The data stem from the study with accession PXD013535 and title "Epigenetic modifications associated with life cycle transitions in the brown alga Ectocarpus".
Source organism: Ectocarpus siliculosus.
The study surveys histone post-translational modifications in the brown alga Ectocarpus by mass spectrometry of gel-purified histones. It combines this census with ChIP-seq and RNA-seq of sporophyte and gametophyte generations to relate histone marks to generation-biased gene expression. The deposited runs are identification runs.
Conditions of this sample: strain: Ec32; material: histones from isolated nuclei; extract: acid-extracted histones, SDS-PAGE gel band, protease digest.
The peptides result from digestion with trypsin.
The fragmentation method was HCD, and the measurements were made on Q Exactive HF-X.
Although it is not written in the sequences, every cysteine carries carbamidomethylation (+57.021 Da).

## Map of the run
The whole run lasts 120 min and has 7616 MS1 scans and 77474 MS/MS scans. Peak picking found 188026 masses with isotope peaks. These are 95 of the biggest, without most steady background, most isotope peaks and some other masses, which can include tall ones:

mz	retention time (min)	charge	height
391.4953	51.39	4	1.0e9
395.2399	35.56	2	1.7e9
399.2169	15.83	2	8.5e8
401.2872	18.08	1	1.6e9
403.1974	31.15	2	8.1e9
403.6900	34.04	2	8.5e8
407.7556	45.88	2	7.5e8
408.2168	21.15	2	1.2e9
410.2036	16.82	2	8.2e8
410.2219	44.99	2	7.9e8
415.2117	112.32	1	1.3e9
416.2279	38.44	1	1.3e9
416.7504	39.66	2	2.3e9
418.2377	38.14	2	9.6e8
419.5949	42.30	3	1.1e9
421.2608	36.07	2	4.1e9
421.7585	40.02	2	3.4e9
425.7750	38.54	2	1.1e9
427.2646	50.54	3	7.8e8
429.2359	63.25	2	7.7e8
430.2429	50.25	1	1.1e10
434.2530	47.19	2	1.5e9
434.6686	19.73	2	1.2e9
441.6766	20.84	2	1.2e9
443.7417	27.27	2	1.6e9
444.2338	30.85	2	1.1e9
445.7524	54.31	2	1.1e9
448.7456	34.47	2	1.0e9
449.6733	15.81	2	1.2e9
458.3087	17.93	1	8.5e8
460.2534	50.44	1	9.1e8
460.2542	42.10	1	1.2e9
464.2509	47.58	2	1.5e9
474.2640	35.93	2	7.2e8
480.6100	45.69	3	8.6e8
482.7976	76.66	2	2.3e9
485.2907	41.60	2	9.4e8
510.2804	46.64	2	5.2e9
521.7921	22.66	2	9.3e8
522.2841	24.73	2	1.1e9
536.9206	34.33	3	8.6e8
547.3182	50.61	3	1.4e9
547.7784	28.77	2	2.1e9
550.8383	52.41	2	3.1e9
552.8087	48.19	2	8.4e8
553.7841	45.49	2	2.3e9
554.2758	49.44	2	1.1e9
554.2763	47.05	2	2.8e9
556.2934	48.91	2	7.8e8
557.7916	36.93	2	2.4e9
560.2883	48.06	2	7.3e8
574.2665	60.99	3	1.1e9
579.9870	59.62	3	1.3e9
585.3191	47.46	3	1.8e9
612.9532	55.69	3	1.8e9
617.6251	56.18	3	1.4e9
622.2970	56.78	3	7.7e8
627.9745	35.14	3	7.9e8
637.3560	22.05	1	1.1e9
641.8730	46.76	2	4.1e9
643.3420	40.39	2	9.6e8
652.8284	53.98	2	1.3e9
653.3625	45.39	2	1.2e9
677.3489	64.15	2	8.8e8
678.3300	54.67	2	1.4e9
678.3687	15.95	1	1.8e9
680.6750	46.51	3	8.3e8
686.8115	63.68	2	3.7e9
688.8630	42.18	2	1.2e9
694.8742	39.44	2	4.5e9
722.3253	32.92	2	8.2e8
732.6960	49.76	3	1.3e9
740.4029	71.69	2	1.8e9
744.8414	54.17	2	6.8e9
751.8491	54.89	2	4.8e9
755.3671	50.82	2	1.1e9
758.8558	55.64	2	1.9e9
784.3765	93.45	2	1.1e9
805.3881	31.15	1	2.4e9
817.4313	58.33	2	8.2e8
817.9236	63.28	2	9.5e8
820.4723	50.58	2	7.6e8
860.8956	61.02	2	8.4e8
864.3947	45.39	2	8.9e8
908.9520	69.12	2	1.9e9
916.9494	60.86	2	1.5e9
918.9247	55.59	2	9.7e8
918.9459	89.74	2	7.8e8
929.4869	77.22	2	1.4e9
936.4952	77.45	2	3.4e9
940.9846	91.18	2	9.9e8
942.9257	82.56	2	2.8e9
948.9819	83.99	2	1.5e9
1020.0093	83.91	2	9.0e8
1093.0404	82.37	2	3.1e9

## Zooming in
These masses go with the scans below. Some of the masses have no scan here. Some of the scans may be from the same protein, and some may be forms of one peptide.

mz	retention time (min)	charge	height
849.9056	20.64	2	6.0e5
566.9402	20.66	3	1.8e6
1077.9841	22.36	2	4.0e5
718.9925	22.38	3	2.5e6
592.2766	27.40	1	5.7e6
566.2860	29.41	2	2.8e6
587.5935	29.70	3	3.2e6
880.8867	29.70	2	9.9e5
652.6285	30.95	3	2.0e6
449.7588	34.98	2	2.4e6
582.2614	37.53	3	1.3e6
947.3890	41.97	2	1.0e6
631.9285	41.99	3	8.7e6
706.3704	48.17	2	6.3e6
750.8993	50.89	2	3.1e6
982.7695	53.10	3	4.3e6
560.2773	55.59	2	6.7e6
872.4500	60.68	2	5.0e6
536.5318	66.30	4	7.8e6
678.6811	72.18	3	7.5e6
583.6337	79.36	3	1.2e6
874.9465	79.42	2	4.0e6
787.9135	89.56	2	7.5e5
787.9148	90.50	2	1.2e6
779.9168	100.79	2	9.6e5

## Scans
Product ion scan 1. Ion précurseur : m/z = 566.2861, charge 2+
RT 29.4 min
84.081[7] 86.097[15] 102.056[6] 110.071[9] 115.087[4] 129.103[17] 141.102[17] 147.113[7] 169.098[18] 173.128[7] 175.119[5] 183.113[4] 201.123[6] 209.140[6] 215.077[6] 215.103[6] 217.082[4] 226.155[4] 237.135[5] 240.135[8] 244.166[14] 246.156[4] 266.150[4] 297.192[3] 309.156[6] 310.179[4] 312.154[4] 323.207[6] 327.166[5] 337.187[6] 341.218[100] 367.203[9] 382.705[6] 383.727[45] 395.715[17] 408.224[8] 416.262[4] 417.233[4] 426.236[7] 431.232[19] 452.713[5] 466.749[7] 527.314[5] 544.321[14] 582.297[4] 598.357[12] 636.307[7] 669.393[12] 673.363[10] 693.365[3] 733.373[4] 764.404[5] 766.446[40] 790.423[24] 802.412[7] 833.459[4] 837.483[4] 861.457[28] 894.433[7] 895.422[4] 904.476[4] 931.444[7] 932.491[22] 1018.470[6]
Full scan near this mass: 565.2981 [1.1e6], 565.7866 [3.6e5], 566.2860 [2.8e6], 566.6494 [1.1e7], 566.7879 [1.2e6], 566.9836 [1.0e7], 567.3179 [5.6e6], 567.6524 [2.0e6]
Peptide candidates:
  LSEEEGAAVAR - good
Source protein: UV excision repair protein RAD23B homolog (Rad23, D7FMK9)
Peak identities:
y(1): 175.119
y(2): 246.156
y(4): 416.262
y(6): 544.321
y(7): 673.363
y(7)++: 337.187
y(8): 802.412
y(9): 931.444
y(10): 1018.470
b(2): 201.123
b(2)-H2O: 183.113
b(3)-H2O: 312.154
a(2): 173.128
immonium L/I: 86.097
immonium E: 102.056

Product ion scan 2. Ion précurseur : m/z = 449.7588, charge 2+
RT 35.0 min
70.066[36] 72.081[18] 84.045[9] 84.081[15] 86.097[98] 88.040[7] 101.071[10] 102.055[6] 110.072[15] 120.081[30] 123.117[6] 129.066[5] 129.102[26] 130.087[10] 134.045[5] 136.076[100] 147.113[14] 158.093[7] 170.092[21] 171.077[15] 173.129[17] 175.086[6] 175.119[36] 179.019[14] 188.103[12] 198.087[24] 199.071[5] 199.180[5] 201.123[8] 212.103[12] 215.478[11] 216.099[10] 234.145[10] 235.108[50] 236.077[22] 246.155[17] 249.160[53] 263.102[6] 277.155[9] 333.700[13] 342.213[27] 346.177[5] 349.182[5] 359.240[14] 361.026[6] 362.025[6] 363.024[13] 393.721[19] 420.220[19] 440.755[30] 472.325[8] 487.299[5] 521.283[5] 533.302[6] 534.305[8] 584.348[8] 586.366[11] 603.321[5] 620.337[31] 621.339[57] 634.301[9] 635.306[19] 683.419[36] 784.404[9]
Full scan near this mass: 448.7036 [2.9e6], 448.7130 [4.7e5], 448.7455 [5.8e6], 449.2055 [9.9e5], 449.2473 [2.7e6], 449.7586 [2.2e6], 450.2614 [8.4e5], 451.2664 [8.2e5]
Peptide candidates:
  QSPNLLAR - good
Source protein: UV excision repair protein RAD23B homolog (Rad23, D7FMK9)
Peak identities:
y(1): 175.119
y(2): 246.155
y(3): 359.240
y(4): 472.325
y(5): 586.366
y(6): 683.419
y(6)++: 342.213
b(2): 216.099
y(1)-NH3: 158.093
y(6)-NH3++: 333.700
b(2)-H2O: 198.087
b(2)-NH3: 199.071
a(1): 101.071
a(2): 188.103
prec-H2O++: 440.755
immonium P: 70.066
immonium Q-NH3: 84.045
immonium L/I: 86.097
Apparently also in the isolation window: LYSIASSR, 2+, precursor 448.75. Ions: b(2) 277.155, y(3) 349.182, y(4) 420.220, y(5) 533.302, y(6) 620.337

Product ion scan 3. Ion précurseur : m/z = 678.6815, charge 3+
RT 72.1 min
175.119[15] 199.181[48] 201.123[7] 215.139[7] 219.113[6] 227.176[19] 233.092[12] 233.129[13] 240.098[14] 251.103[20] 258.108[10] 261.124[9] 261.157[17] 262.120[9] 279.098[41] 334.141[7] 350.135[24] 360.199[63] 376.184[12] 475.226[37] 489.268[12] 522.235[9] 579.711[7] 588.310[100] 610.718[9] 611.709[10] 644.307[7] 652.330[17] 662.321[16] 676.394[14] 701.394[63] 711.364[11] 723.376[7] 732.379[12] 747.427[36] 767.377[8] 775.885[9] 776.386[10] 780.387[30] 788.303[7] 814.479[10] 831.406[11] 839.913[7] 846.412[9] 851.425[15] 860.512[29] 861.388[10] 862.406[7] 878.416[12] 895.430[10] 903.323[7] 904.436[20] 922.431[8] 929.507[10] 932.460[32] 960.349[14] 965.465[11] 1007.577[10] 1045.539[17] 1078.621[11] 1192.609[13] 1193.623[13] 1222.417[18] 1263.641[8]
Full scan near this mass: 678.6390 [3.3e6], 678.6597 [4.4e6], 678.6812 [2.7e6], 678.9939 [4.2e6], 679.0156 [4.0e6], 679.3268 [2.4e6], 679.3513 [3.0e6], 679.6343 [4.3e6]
Peptide candidates:
  LLEQESAAFIAEWNKER - firm
Source protein: EF-hand domain-containing protein (Esi_0211_0003, D7FR63)
Peak identities:
y(1): 175.119
y(5): 732.379
y(7): 932.460
y(8): 1045.539
y(9): 1192.609
y(10): 1263.641
y(12)++: 711.364
y(13)++: 775.885
y(14)++: 839.913
y(15)++: 904.436
b(2): 227.176
y(13)-NH3++: 767.377
y(14)-NH3++: 831.406
y(15)-H2O++: 895.430
a(2): 199.181
y(13)++ iso1: 776.386
y(9) iso1: 1193.623
Apparently also in the isolation window: LTNSM[Oxidation]VPYFNAGAYLDNK, 3+, precursor 678.66. Ions: b(2) 215.139, y(2) 261.157, y(3) 376.184, y(4) 489.268, y(5) 652.330, b(6) 662.321, y(7) 780.387, y(8) 851.425, b(8) 922.431, y(9) 965.465

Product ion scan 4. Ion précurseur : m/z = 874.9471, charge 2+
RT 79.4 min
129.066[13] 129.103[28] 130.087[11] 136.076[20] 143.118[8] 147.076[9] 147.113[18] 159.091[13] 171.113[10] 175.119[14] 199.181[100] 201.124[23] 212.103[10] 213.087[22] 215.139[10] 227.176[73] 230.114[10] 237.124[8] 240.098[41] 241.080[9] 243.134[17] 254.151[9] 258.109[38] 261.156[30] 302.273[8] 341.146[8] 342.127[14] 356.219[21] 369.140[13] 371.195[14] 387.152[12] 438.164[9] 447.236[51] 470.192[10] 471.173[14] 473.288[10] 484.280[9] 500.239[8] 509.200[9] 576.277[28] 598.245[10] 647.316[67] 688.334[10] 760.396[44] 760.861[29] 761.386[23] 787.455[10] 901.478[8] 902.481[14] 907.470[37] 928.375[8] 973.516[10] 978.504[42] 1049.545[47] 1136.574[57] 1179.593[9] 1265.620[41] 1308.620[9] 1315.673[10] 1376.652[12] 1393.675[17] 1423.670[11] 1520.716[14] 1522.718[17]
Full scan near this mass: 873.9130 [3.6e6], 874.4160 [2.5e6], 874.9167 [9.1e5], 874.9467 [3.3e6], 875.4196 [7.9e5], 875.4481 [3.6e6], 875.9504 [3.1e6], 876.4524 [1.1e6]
Compared with scan 3, the neutral mass is about 285.14 Da lighter. Shared peaks include that scan's b(2). Moved by the same mass: scan 3's y(5) to 447.236 (y(3) here), y(7) to 647.316 (y(5) here), y(8) to 760.396 (y(6) here), y(9) to 907.470 (y(7) here), y(10) to 978.504 (y(8) here).
Peptide candidates:
  LLEQESAAFIAEWNK - firm
Source protein: EF-hand domain-containing protein (Esi_0211_0003, D7FR63)
Peak identities:
y(1): 147.113
y(2): 261.156
y(3): 447.236
y(4): 576.277
y(5): 647.316
y(6): 760.396
y(7): 907.470
y(8): 978.504
y(9): 1049.545
y(10): 1136.574
y(11): 1265.620
y(12): 1393.675
y(13): 1522.718
b(2): 227.176
b(3): 356.219
b(4): 484.280
y(1)-H2O: 129.103
y(1)-NH3: 130.087
y(12)-NH3: 1376.652
y(12)-H2O++: 688.334
a(2): 199.181
internal SAA-H2O: 212.103
internal LE-CO: 215.139
internal SAA: 230.114
internal EQ-H2O: 240.098
internal LE: 243.134
internal EQ: 258.109
internal EQE-H2O: 369.140
internal LEQ: 371.195
internal EQE: 387.152
internal LEQE: 500.239
immonium W: 159.091

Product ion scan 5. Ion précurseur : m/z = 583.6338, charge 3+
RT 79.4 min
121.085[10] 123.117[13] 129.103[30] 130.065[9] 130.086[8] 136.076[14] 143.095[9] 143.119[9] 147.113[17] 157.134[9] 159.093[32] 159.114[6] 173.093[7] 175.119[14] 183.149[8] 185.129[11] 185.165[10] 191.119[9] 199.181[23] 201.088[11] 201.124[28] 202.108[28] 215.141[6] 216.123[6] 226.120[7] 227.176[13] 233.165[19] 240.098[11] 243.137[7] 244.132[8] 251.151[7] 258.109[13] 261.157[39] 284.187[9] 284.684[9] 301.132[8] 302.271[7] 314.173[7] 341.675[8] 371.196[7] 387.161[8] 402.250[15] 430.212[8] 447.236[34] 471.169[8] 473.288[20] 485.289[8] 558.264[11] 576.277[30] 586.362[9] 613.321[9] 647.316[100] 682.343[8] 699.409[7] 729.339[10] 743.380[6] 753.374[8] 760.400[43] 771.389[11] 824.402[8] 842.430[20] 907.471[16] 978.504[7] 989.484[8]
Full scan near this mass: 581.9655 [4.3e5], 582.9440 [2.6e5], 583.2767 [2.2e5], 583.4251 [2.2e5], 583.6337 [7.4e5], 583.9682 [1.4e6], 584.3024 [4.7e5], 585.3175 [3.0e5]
The same neutral mass as scan 4, at another charge and at about the same time. Recurring here: scan 4's y(1), y(2), y(3), y(4), y(5), y(6), y(7) and y(8).
Peptide candidates:
  LLEQESAAFIAEWNK - firm
Source protein: EF-hand domain-containing protein (Esi_0211_0003, D7FR63)
Peak identities:
y(1): 147.113
y(2): 261.157
y(3): 447.236
y(4): 576.277
y(5): 647.316
y(6): 760.400
y(7): 907.471
y(8): 978.504
b(2): 227.176
b(5): 613.321
b(7): 771.389
b(8): 842.430
b(9): 989.484
y(1)-H2O: 129.103
y(1)-NH3: 130.086
y(2)-NH3: 244.132
y(3)-NH3: 430.212
y(4)-H2O: 558.264
y(6)-NH3: 743.380
b(6)-H2O: 682.343
b(7)-H2O: 753.374
a(2): 199.181
internal IA-CO: 157.134
internal AE-CO: 173.093
internal IA: 185.129
internal AE: 201.088
internal LE-CO: 215.141
internal EQ-H2O: 240.098
internal LE: 243.137
internal EQ: 258.109
internal WN: 301.132
internal IAE: 314.173
internal LEQ: 371.196
immonium W: 159.093

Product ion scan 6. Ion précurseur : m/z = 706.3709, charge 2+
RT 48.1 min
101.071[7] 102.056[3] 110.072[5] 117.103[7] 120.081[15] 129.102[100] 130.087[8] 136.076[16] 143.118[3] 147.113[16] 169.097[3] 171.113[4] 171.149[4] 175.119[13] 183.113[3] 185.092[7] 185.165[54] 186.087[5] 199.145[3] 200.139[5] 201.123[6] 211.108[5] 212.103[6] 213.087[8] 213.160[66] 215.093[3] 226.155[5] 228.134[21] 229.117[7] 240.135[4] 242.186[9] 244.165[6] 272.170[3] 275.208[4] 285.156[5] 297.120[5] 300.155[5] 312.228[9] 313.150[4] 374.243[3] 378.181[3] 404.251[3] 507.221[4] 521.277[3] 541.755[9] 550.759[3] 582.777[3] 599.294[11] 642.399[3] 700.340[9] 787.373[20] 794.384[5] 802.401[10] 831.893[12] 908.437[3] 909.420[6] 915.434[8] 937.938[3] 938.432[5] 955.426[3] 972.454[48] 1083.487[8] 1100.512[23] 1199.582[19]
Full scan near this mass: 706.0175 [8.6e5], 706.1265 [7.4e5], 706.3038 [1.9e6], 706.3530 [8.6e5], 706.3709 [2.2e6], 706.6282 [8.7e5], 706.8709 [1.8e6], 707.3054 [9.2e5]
Peptide candidates:
  IVVQGQSTGGYFR - firm
Source protein: Hypothetical acylphosphatase (Esi_0062_0118, D8LR73)
Peak identities:
y(1): 175.119
y(5): 599.294
y(6): 700.340
y(7): 787.373
y(8): 915.434
y(9): 972.454
y(10): 1100.512
y(10)++: 550.759
y(11): 1199.582
b(2): 213.160
b(3): 312.228
y(9)-NH3: 955.426
y(10)-NH3: 1083.487
y(10)-H2O++: 541.755
a(2): 185.165
internal VV-CO: 171.149
internal QG: 186.087
internal VV: 199.145
internal VQ-CO: 200.139
internal VQ: 228.134
internal VQG: 285.156
immonium Q: 101.071
immonium F: 120.081
immonium Y: 136.076

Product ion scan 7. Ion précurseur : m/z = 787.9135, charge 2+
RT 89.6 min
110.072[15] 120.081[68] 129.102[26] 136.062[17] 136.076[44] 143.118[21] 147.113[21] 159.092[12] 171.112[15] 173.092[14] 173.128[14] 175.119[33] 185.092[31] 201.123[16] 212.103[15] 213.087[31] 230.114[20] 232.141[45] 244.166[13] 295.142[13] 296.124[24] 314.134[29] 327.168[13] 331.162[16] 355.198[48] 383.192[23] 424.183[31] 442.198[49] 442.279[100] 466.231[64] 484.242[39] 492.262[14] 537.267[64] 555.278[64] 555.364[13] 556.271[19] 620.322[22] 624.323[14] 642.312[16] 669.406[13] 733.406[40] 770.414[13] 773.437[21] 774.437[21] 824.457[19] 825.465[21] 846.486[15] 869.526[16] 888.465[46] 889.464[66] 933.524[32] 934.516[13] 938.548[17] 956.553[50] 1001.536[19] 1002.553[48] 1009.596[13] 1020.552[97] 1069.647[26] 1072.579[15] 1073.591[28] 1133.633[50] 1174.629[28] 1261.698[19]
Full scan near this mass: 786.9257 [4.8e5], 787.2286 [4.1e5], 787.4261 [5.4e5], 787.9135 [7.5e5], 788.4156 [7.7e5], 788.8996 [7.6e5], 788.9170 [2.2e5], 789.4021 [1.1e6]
Peptide candidates:
  DPTQLSSILQM[Oxidation]IGR - firm
Source protein: UV excision repair protein RAD23B homolog (Rad23, D7FMK9)
Peak identities:
y(1): 175.119
y(2): 232.141
y(4): 492.262
y(5): 620.322
y(6): 733.406
y(7): 846.486
y(8): 933.524
y(9): 1020.552
y(10): 1133.633
y(11): 1261.698
b(2): 213.087
b(3): 314.134
b(4): 442.198
b(5): 555.278
b(6): 642.312
y(6)-CH4SO: 669.406
y(8)-CH4SO: 869.526
y(9)-CH4SO: 956.553
y(9)-H2O: 1002.553
b(3)-H2O: 296.124
b(4)-H2O: 424.183
b(5)-H2O: 537.267
a(2): 185.092
internal PTQ: 327.168

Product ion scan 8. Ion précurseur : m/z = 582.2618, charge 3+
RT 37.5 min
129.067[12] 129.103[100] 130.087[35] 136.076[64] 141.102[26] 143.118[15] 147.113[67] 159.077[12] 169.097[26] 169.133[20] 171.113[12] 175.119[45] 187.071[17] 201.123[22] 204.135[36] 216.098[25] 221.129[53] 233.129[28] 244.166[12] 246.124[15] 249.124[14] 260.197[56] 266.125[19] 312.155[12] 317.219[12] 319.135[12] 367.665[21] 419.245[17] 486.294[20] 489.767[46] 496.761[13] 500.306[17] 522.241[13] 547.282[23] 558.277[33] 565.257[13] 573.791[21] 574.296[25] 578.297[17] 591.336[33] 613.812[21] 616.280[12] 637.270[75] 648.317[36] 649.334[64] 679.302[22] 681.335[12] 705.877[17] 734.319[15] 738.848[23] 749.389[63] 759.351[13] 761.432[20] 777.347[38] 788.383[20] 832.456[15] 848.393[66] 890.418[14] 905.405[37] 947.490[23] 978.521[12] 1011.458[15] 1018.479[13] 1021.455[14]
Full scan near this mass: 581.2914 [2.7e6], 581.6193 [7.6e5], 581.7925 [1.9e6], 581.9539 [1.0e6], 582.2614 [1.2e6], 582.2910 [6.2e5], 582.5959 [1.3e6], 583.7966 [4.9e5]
Peptide candidates:
  HQQQDPYAENDLMR - firm
Source protein: EF-hand domain-containing protein (Esi_0211_0003, D7FR63)
Peak identities:
y(1): 175.119
y(3): 419.245
y(5): 648.317
y(7): 848.393
y(8): 1011.458
b(2): 266.125
b(4): 522.241
b(5): 637.270
b(5)++: 319.135
b(6): 734.319
b(6)++: 367.665
y(6)-H2O: 759.351
immonium Y: 136.076

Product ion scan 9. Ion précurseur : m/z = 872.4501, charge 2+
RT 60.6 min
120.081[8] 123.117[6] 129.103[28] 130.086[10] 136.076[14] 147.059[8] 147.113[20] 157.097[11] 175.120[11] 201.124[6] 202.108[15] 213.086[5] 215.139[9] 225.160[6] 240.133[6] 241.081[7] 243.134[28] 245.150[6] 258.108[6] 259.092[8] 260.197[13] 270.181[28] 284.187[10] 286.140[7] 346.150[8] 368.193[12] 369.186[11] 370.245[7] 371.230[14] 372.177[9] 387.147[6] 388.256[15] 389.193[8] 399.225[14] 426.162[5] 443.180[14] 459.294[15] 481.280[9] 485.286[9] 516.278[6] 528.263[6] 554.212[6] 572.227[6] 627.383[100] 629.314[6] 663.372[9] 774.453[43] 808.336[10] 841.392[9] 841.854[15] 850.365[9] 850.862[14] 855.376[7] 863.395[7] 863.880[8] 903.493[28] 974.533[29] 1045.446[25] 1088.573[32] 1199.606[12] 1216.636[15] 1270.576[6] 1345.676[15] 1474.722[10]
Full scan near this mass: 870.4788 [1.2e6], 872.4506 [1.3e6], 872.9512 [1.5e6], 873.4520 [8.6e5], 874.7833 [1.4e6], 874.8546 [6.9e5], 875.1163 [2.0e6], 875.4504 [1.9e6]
Peptide candidates:
  GVIEEQNAEFPAAQLK - firm
Source protein: UV excision repair protein RAD23B homolog (Rad23, D7FMK9)
Peak identities:
y(1): 147.113
y(2): 260.197
y(3): 388.256
y(4): 459.294
y(6): 627.383
y(7): 774.453
y(8): 903.493
y(9): 974.533
y(10): 1088.573
y(11): 1216.636
y(12): 1345.676
y(13): 1474.722
b(2): 157.097
b(3): 270.181
b(4): 399.225
b(5): 528.263
y(1)-NH3: 130.086
y(3)-H2O: 370.245
y(3)-NH3: 371.230
y(11)-NH3: 1199.606
a(2): 129.103
internal IE-CO: 215.139
internal PAA: 240.133
internal EE-H2O: 241.081
internal IE: 243.134
internal EQ: 258.108
internal EE: 259.092
internal PAAQ: 368.193
internal IEE: 372.177
internal PAAQL: 481.280
immonium F: 120.081

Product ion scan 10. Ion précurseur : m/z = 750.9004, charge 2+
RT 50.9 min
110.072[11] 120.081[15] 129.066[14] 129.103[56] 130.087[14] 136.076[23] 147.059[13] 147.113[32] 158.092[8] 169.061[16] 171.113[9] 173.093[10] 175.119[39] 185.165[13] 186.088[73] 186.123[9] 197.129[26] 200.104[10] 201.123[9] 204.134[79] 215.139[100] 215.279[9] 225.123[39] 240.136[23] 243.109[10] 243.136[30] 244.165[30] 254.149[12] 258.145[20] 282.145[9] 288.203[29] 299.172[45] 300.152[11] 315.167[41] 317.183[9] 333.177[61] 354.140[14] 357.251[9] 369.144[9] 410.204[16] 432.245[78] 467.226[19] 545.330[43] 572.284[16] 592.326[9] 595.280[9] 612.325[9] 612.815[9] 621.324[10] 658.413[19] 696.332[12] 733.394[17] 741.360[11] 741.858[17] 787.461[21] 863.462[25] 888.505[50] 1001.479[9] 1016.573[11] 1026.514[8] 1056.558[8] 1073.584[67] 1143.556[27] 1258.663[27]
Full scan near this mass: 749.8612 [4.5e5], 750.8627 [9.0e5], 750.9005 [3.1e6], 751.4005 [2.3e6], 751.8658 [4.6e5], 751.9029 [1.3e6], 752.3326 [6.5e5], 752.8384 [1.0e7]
Peptide candidates:
  ELGQGQTEIIVEGK - firm
Source protein: Hypothetical acylphosphatase (Esi_0062_0118, D8LR73)
Peak identities:
y(1): 147.113
y(2): 204.134
y(3): 333.177
y(4): 432.245
y(5): 545.330
y(6): 658.413
y(7): 787.461
y(8): 888.505
y(10): 1073.584
y(12): 1258.663
b(2): 243.136
b(3): 300.152
y(1)-H2O: 129.103
y(1)-NH3: 130.087
y(2)-H2O: 186.123
y(3)-H2O: 315.167
y(10)-NH3: 1056.558
y(11)-H2O++: 592.326
y(12)-NH3++: 621.324
b(2)-H2O: 225.123
b(3)-H2O: 282.145
b(4)-H2O: 410.204
b(5)-H2O: 467.226
b(6)-H2O: 595.280
b(7)-H2O: 696.332
a(2): 215.139
internal GQ-CO: 158.092
internal LG: 171.113
internal GQ: 186.088
internal GQG: 243.109
internal LGQ: 299.172

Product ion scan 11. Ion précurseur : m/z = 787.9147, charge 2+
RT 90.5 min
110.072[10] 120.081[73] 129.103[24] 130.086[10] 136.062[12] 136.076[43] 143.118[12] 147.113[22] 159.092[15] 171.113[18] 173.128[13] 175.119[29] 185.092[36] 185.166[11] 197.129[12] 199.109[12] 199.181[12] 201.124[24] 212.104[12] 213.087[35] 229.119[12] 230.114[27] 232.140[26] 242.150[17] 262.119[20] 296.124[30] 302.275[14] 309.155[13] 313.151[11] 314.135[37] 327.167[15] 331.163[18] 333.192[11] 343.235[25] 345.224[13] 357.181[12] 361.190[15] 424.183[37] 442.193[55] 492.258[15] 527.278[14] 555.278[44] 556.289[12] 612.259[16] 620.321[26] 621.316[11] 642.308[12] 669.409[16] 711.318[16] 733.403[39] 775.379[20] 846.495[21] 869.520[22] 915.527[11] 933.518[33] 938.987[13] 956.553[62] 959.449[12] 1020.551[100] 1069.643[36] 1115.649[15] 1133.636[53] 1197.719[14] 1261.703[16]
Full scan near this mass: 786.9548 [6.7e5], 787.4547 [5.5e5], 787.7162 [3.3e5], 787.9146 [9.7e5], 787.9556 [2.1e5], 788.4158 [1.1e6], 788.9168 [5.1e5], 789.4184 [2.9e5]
Same precursor as scan 7. The peaks in common include that scan's y(4), y(5), y(6), y(7), y(8), y(9), y(10) and y(11).
Peptide candidates:
  DPTQLSSILQM[Oxidation]IGR - firm
Source protein: UV excision repair protein RAD23B homolog (Rad23, D7FMK9)
Peak identities:
y(1): 175.119
y(2): 232.140
y(3): 345.224
y(4): 492.258
y(5): 620.321
y(6): 733.403
y(7): 846.495
y(8): 933.518
y(9): 1020.551
y(10): 1133.636
y(11): 1261.703
b(2): 213.087
b(3): 314.135
b(4): 442.193
b(5): 555.278
b(6): 642.308
y(6)-CH4SO: 669.409
y(8)-CH4SO: 869.520
y(9)-CH4SO: 956.553
y(10)-CH4SO: 1069.643
b(3)-H2O: 296.124
b(4)-H2O: 424.183
a(2): 185.092
internal IG-CO: 143.118
internal IG: 171.113
internal LS-CO: 173.128
internal PT: 199.109
internal LS: 201.124
internal TQ-H2O: 212.104
internal TQ: 230.114
internal QL: 242.150
internal PTQ-H2O: 309.155
internal PTQ: 327.167

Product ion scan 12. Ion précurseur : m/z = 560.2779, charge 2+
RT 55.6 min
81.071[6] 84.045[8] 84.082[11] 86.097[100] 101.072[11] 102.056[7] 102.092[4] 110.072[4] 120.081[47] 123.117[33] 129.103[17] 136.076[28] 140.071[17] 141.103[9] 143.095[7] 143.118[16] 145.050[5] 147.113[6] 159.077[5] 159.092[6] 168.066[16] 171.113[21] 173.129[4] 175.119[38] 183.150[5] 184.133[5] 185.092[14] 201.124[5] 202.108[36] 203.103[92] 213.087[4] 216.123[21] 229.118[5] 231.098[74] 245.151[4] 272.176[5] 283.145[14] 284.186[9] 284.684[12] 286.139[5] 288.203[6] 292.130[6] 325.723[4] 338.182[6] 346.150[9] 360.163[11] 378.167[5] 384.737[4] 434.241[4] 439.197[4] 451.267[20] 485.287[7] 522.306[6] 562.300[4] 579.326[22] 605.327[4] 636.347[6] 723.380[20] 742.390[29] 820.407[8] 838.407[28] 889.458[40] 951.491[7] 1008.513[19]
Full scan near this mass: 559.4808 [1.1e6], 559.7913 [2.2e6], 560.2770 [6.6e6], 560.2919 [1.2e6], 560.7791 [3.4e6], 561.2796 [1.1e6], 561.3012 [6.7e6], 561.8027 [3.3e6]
Peptide candidates:
  TEFYQYIR - firm
Source protein: EF-hand domain-containing protein (Esi_0211_0003, D7FR63)
Peak identities:
y(1): 175.119
y(2): 288.203
y(3): 451.267
y(4): 579.326
y(5): 742.390
y(6): 889.458
b(2): 231.098
b(3): 378.167
y(3)-NH3: 434.241
y(4)-NH3: 562.300
b(2)-H2O: 213.087
a(2): 203.103
internal YQ: 292.130
internal FYQ: 439.197
immonium E-H2O: 84.045
immonium L/I: 86.097
immonium Q: 101.072
immonium E: 102.056
immonium F: 120.081
immonium Y: 136.076

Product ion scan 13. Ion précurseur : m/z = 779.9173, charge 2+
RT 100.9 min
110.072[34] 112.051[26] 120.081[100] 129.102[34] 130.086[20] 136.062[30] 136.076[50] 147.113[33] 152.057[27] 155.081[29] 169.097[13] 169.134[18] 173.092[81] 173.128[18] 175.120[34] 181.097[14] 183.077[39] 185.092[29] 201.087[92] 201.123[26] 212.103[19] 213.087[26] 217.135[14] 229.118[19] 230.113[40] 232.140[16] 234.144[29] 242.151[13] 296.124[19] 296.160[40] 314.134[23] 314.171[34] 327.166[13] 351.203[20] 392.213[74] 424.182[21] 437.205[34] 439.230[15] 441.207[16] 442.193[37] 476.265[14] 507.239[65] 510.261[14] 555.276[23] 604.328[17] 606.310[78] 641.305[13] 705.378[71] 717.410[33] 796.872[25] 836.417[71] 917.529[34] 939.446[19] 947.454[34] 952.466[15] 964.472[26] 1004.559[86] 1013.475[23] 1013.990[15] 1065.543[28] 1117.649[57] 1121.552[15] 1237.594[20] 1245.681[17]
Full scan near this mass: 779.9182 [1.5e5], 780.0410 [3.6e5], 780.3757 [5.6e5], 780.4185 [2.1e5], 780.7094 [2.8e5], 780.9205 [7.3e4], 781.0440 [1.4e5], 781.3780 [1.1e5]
Relative to scan 7, the neutral mass is about 15.99 Da lighter. Recurring here: that scan's b(2), b(3), b(4), b(5), y(1) and y(2). Moved by the same mass: scan 7's y(4) to 476.265, y(5) to 604.328, y(6) to 717.410, y(8) to 917.529, y(9) to 1004.559.
Peptide candidates:
  DPTQLSSILQMIGR - firm
Source protein: UV excision repair protein RAD23B homolog (Rad23, D7FMK9)
Peak identities:
y(1): 175.120
y(2): 232.140
y(4): 476.265
y(5): 604.328
y(6): 717.410
y(8): 917.529
y(9): 1004.559
y(10): 1117.649
y(11): 1245.681
b(2): 213.087
b(3): 314.134
b(4): 442.193
b(5): 555.276
b(3)-H2O: 296.124
b(4)-H2O: 424.182
b(10)-H2O: 1065.543
a(2): 185.092
internal PTQ: 327.166
Apparently also in the isolation window: EALMTTVHAM[Oxidation]TATQMVVDGTSK, 3+, precursor 780.04. Ions: y(1) 147.113, b(2) 201.087, y(2) 234.144, b(3) 314.171, y(4) 392.213, y(5) 507.239, y(6) 606.310, y(7) 705.378, y(8) 836.417, y(9) 964.472

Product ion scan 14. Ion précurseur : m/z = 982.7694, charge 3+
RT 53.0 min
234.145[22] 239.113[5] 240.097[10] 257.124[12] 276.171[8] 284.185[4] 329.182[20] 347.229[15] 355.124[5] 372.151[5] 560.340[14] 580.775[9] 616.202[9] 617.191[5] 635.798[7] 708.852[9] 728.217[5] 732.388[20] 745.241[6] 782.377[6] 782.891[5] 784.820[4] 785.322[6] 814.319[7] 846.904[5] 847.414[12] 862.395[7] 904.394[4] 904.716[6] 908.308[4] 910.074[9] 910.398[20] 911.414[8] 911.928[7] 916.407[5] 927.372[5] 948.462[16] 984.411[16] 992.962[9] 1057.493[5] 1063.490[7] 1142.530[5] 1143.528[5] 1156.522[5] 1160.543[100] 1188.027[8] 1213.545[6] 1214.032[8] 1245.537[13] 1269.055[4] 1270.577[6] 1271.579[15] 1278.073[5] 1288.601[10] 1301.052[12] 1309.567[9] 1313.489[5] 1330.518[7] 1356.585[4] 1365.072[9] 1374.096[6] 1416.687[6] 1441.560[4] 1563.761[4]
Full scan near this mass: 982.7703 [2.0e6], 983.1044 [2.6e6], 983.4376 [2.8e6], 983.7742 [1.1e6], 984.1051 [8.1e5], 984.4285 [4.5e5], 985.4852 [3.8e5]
Peptide candidates:
  SIQQDNM[Oxidation]EYEEFKQPDTDGDNVISK - firm
Source protein: EF-hand domain-containing protein (Esi_0211_0003, D7FR63)
Peak identities:
y(2): 234.145
y(3): 347.229
y(5): 560.340
y(7): 732.388
y(8): 847.414
y(9): 948.462
y(10): 1063.490
y(11): 1160.543
y(11)++: 580.775
y(12): 1288.601
y(13): 1416.687
y(13)++: 708.852
y(14): 1563.761
y(14)++: 782.377
y(15)++: 846.904
y(17)++: 992.962
y(20)++: 1188.027
y(21)++: 1245.537
y(22)++: 1309.567
b(3): 329.182
y(11)-H2O: 1142.530
y(11)-NH3: 1143.528
y(12)-H2O: 1270.577
y(12)-NH3: 1271.579
y(12)-H2O++: 635.798
y(22)-NH3++: 1301.052
y(23)-NH3++: 1365.072
internal QQ: 257.124
internal FK: 276.171
internal QQD: 372.151

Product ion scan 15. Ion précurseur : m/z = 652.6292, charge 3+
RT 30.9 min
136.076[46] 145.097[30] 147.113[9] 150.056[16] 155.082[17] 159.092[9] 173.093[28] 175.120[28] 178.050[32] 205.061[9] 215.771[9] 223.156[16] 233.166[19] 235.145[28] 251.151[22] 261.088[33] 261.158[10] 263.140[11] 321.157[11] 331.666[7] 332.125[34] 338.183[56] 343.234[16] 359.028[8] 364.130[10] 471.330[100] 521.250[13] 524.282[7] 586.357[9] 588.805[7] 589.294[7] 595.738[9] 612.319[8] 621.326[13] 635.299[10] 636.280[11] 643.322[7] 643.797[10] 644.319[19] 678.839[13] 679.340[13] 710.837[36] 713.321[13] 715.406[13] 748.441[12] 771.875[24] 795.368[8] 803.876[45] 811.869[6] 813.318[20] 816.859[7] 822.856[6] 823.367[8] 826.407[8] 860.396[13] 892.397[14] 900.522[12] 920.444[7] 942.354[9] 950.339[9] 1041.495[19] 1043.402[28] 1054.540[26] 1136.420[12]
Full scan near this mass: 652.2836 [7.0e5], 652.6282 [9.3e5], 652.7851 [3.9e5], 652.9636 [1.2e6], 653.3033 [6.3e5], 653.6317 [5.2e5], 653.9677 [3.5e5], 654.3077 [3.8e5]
Peptide candidates: none found

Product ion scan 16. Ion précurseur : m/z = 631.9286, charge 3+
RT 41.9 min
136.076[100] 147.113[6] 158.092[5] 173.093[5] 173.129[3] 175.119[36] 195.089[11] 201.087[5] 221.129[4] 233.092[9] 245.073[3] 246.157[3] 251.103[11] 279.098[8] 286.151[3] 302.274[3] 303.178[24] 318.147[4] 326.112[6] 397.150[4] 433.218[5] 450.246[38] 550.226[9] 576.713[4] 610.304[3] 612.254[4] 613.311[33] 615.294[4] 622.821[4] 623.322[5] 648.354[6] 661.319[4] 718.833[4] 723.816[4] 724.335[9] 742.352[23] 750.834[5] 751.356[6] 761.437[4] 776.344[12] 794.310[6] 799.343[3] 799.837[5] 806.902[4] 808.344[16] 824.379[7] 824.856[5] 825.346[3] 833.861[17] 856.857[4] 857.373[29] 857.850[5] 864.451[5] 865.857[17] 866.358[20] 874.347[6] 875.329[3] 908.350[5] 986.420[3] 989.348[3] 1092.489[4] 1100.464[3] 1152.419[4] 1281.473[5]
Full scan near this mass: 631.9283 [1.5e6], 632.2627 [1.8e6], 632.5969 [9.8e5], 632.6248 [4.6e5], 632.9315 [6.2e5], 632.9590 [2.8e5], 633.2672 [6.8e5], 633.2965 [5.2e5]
Peptide candidates:
  YDDRPM[Oxidation]NEDEYFGAR - good
  YDDRP[Oxidation]MNEDEYFGAR - speculative
Too few site-determining ions to place the modification firmly.
Source protein: EF-hand domain-containing protein (Esi_0211_0003, D7FR63)
Peak identities (top candidate):
y(1): 175.119
y(2): 246.157
y(3): 303.178
y(4): 450.246
y(5): 613.311
y(6): 742.352
y(7): 857.373
y(8): 986.420
y(9): 1100.464
y(12)++: 750.834
y(13)++: 808.344
y(14)++: 865.857
b(2): 279.098
b(4): 550.226
b(6): 794.310
b(7): 908.350
b(9): 1152.419
b(9)++: 576.713
b(10): 1281.473
y(1)-NH3: 158.092
y(3)-NH3: 286.151
y(4)-NH3: 433.218
y(6)-H2O: 724.335
y(12)-CH4SO++: 718.833
y(13)-CH4SO++: 776.344
y(13)-H2O++: 799.343
y(13)-NH3++: 799.837
y(14)-CH4SO++: 833.861
y(14)-H2O++: 856.857
a(2): 251.103
immonium Y: 136.076
y(14)++ iso1: 866.358

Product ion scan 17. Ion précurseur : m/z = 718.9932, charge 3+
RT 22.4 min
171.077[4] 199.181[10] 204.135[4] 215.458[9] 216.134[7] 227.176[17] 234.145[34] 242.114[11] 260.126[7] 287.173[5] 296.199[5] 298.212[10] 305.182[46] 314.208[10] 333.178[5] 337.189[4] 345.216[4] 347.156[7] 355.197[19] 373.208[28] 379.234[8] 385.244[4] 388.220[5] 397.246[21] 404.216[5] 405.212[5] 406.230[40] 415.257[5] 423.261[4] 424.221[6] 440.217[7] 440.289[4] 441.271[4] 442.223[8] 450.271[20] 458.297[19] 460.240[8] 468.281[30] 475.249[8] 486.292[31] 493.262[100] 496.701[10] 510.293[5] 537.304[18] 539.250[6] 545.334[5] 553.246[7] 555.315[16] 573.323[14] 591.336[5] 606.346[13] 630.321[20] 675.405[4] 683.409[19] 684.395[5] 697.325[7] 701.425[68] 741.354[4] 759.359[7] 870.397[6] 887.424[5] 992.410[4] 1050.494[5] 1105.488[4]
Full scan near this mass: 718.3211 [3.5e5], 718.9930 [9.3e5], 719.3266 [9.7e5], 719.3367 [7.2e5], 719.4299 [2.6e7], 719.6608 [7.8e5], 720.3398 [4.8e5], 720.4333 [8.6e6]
Peptide candidates:
  M[Oxidation]QEHHQGAGLYQEPQGSNK - good
Source protein: EF-hand domain-containing protein (Esi_0211_0003, D7FR63)
Peak identities:
y(4): 405.212
y(6): 630.321
y(7): 759.359
y(8): 887.424
y(9): 1050.494
b(9): 992.410
b(9)++: 496.701
b(10): 1105.488
b(10)++: 553.246
y(7)-H2O: 741.354
y(8)-NH3: 870.397

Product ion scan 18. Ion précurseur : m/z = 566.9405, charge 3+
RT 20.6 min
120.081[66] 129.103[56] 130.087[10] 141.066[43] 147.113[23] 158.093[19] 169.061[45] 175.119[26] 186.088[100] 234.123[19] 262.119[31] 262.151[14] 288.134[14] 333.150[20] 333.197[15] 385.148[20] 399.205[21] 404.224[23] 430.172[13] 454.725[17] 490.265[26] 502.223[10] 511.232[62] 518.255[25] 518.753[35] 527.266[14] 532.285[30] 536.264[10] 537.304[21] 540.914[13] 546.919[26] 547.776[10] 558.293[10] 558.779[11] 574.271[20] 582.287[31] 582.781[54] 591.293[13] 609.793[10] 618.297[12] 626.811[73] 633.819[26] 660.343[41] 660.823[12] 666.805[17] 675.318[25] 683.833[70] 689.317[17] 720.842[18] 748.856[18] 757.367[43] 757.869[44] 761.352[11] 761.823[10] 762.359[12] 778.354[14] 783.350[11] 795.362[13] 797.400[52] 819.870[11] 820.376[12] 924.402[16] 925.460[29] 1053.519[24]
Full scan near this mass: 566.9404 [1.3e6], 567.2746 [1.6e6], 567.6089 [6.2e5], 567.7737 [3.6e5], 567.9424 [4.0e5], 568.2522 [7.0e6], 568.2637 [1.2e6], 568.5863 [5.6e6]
Peptide candidates:
  ANFNAQQQHQQAASR - firm
Source protein: Uncharacterized protein (Esi_0095_0041, D8LU49)
Peak identities:
y(1): 175.119
y(2): 262.151
y(4): 404.224
y(5): 532.285
y(6): 660.343
y(7): 797.400
y(7)++: 399.205
y(8): 925.460
y(9): 1053.519
y(9)++: 527.266
y(10)++: 591.293
y(11)++: 626.811
y(12)++: 683.833
y(13)++: 757.367
b(2): 186.088
y(8)-NH3++: 454.725
y(9)-H2O++: 518.255
y(9)-NH3++: 518.753
y(10)-H2O++: 582.287
y(10)-NH3++: 582.781
y(11)-NH3++: 618.297
y(12)-NH3++: 675.318
y(13)-NH3++: 748.856
b(2)-NH3: 169.061
b(4)-NH3: 430.172
b(9)-H2O++: 511.232
a(2): 158.093
internal NF-CO: 234.123
internal NF: 262.119
immonium F: 120.081
y(13)++ iso1: 757.869

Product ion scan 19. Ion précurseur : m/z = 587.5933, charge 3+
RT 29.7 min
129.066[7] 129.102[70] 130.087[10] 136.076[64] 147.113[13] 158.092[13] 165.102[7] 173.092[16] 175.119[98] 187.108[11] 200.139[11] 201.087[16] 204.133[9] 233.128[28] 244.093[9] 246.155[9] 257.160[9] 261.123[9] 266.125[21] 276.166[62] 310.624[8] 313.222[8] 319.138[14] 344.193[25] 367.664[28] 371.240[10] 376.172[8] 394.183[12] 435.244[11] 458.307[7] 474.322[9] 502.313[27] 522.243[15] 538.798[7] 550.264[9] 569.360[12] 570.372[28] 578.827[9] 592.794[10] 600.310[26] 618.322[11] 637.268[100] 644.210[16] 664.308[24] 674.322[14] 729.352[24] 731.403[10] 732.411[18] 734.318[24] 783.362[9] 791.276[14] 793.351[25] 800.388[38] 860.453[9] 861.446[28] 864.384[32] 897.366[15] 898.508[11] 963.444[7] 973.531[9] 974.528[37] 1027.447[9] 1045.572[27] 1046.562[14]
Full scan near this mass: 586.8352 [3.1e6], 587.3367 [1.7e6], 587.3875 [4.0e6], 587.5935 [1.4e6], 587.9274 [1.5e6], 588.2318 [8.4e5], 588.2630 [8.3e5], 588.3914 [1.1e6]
Compared with scan 8, this peptide measures about 15.99 Da heavier. Recurring here: scan 8's b(2), b(4), b(5), b(5)++, b(6), b(6)++ and y(1). Moved by the same mass: scan 8's y(5) to 664.308, y(7) to 864.384, y(8) to 1027.447.
Peptide candidates:
  HQQQDPYAENDLM[Oxidation]R - firm
Source protein: EF-hand domain-containing protein (Esi_0211_0003, D7FR63)
Peak identities:
y(1): 175.119
y(4): 550.264
y(5): 664.308
y(6): 793.351
y(7): 864.384
y(8): 1027.447
b(2): 266.125
b(3): 394.183
b(4): 522.243
b(5): 637.268
b(5)++: 319.138
b(6): 734.318
b(6)++: 367.664
y(1)-NH3: 158.092
y(3)-CH4SO: 371.240
y(5)-CH4SO: 600.310
y(6)-CH4SO: 729.352
y(7)-CH4SO: 800.388
b(3)-H2O: 376.172
b(5)-NH3++: 310.624
immonium Y: 136.076
Apparently also in the isolation window: KAIEIVQDTR, 2+, precursor 586.84. Ions: b(2) 200.139, y(2) 276.166, b(3) 313.222, y(5) 618.322, y(6) 731.403, y(8) 973.531

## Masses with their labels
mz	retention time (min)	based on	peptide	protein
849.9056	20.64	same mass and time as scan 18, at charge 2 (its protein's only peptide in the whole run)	ANFNAQQQHQQAASR	Uncharacterized protein (D8LU49) (rests on one peptide)
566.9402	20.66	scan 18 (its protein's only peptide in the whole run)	ANFNAQQQHQQAASR	Uncharacterized protein (D8LU49) (rests on one peptide)
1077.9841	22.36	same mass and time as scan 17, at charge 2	M[Oxidation]QEHHQGAGLYQEPQGSNK	EF-hand domain-containing protein (D7FR63)
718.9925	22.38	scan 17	M[Oxidation]QEHHQGAGLYQEPQGSNK	EF-hand domain-containing protein (D7FR63)
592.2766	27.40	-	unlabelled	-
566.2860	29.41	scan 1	LSEEEGAAVAR	Rad23
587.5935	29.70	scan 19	HQQQDPYAENDLM[Oxidation]R	EF-hand domain-containing protein (D7FR63)
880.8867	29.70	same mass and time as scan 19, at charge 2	HQQQDPYAENDLM[Oxidation]R	EF-hand domain-containing protein (D7FR63)
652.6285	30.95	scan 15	unlabelled	-
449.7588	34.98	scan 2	QSPNLLAR	Rad23
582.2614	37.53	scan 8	HQQQDPYAENDLMR	EF-hand domain-containing protein (D7FR63)
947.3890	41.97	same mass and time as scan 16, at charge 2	YDDRPM[Oxidation]NEDEYFGAR (site uncertain)	EF-hand domain-containing protein (D7FR63)
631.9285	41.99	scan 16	YDDRPM[Oxidation]NEDEYFGAR (site uncertain)	EF-hand domain-containing protein (D7FR63)
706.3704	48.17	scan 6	IVVQGQSTGGYFR	Hypothetical acylphosphatase (D8LR73)
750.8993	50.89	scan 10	ELGQGQTEIIVEGK	Hypothetical acylphosphatase (D8LR73)
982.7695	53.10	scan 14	SIQQDNM[Oxidation]EYEEFKQPDTDGDNVISK	EF-hand domain-containing protein (D7FR63)
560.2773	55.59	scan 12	TEFYQYIR	EF-hand domain-containing protein (D7FR63)
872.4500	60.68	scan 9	GVIEEQNAEFPAAQLK	Rad23
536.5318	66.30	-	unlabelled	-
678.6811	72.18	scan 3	LLEQESAAFIAEWNKER	EF-hand domain-containing protein (D7FR63)
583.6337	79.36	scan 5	LLEQESAAFIAEWNK	EF-hand domain-containing protein (D7FR63)
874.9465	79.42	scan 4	LLEQESAAFIAEWNK	EF-hand domain-containing protein (D7FR63)
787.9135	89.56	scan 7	DPTQLSSILQM[Oxidation]IGR	Rad23
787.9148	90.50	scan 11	DPTQLSSILQM[Oxidation]IGR	Rad23
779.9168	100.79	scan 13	DPTQLSSILQMIGR	Rad23

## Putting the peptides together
- Scans 1, 2, 7, 9, 11 and 13: 4 peptides of UV excision repair protein RAD23B homolog (Rad23, D7FMK9). These scans cover residues 29-44, 197-218 and 344-354 of its 466 residues.
- Scans 3, 4, 5, 8, 12, 14, 16, 17 and 19: 7 peptides of EF-hand domain-containing protein (Esi_0211_0003, D7FR63). These scans cover residues 22-55, 83-99, 156-188 and 228-241 of its 271 residues.
- Scans 6 and 10: 2 peptides of Hypothetical acylphosphatase (Esi_0062_0118, D8LR73). These scans cover residues 98-110 and 129-142 of its 197 residues.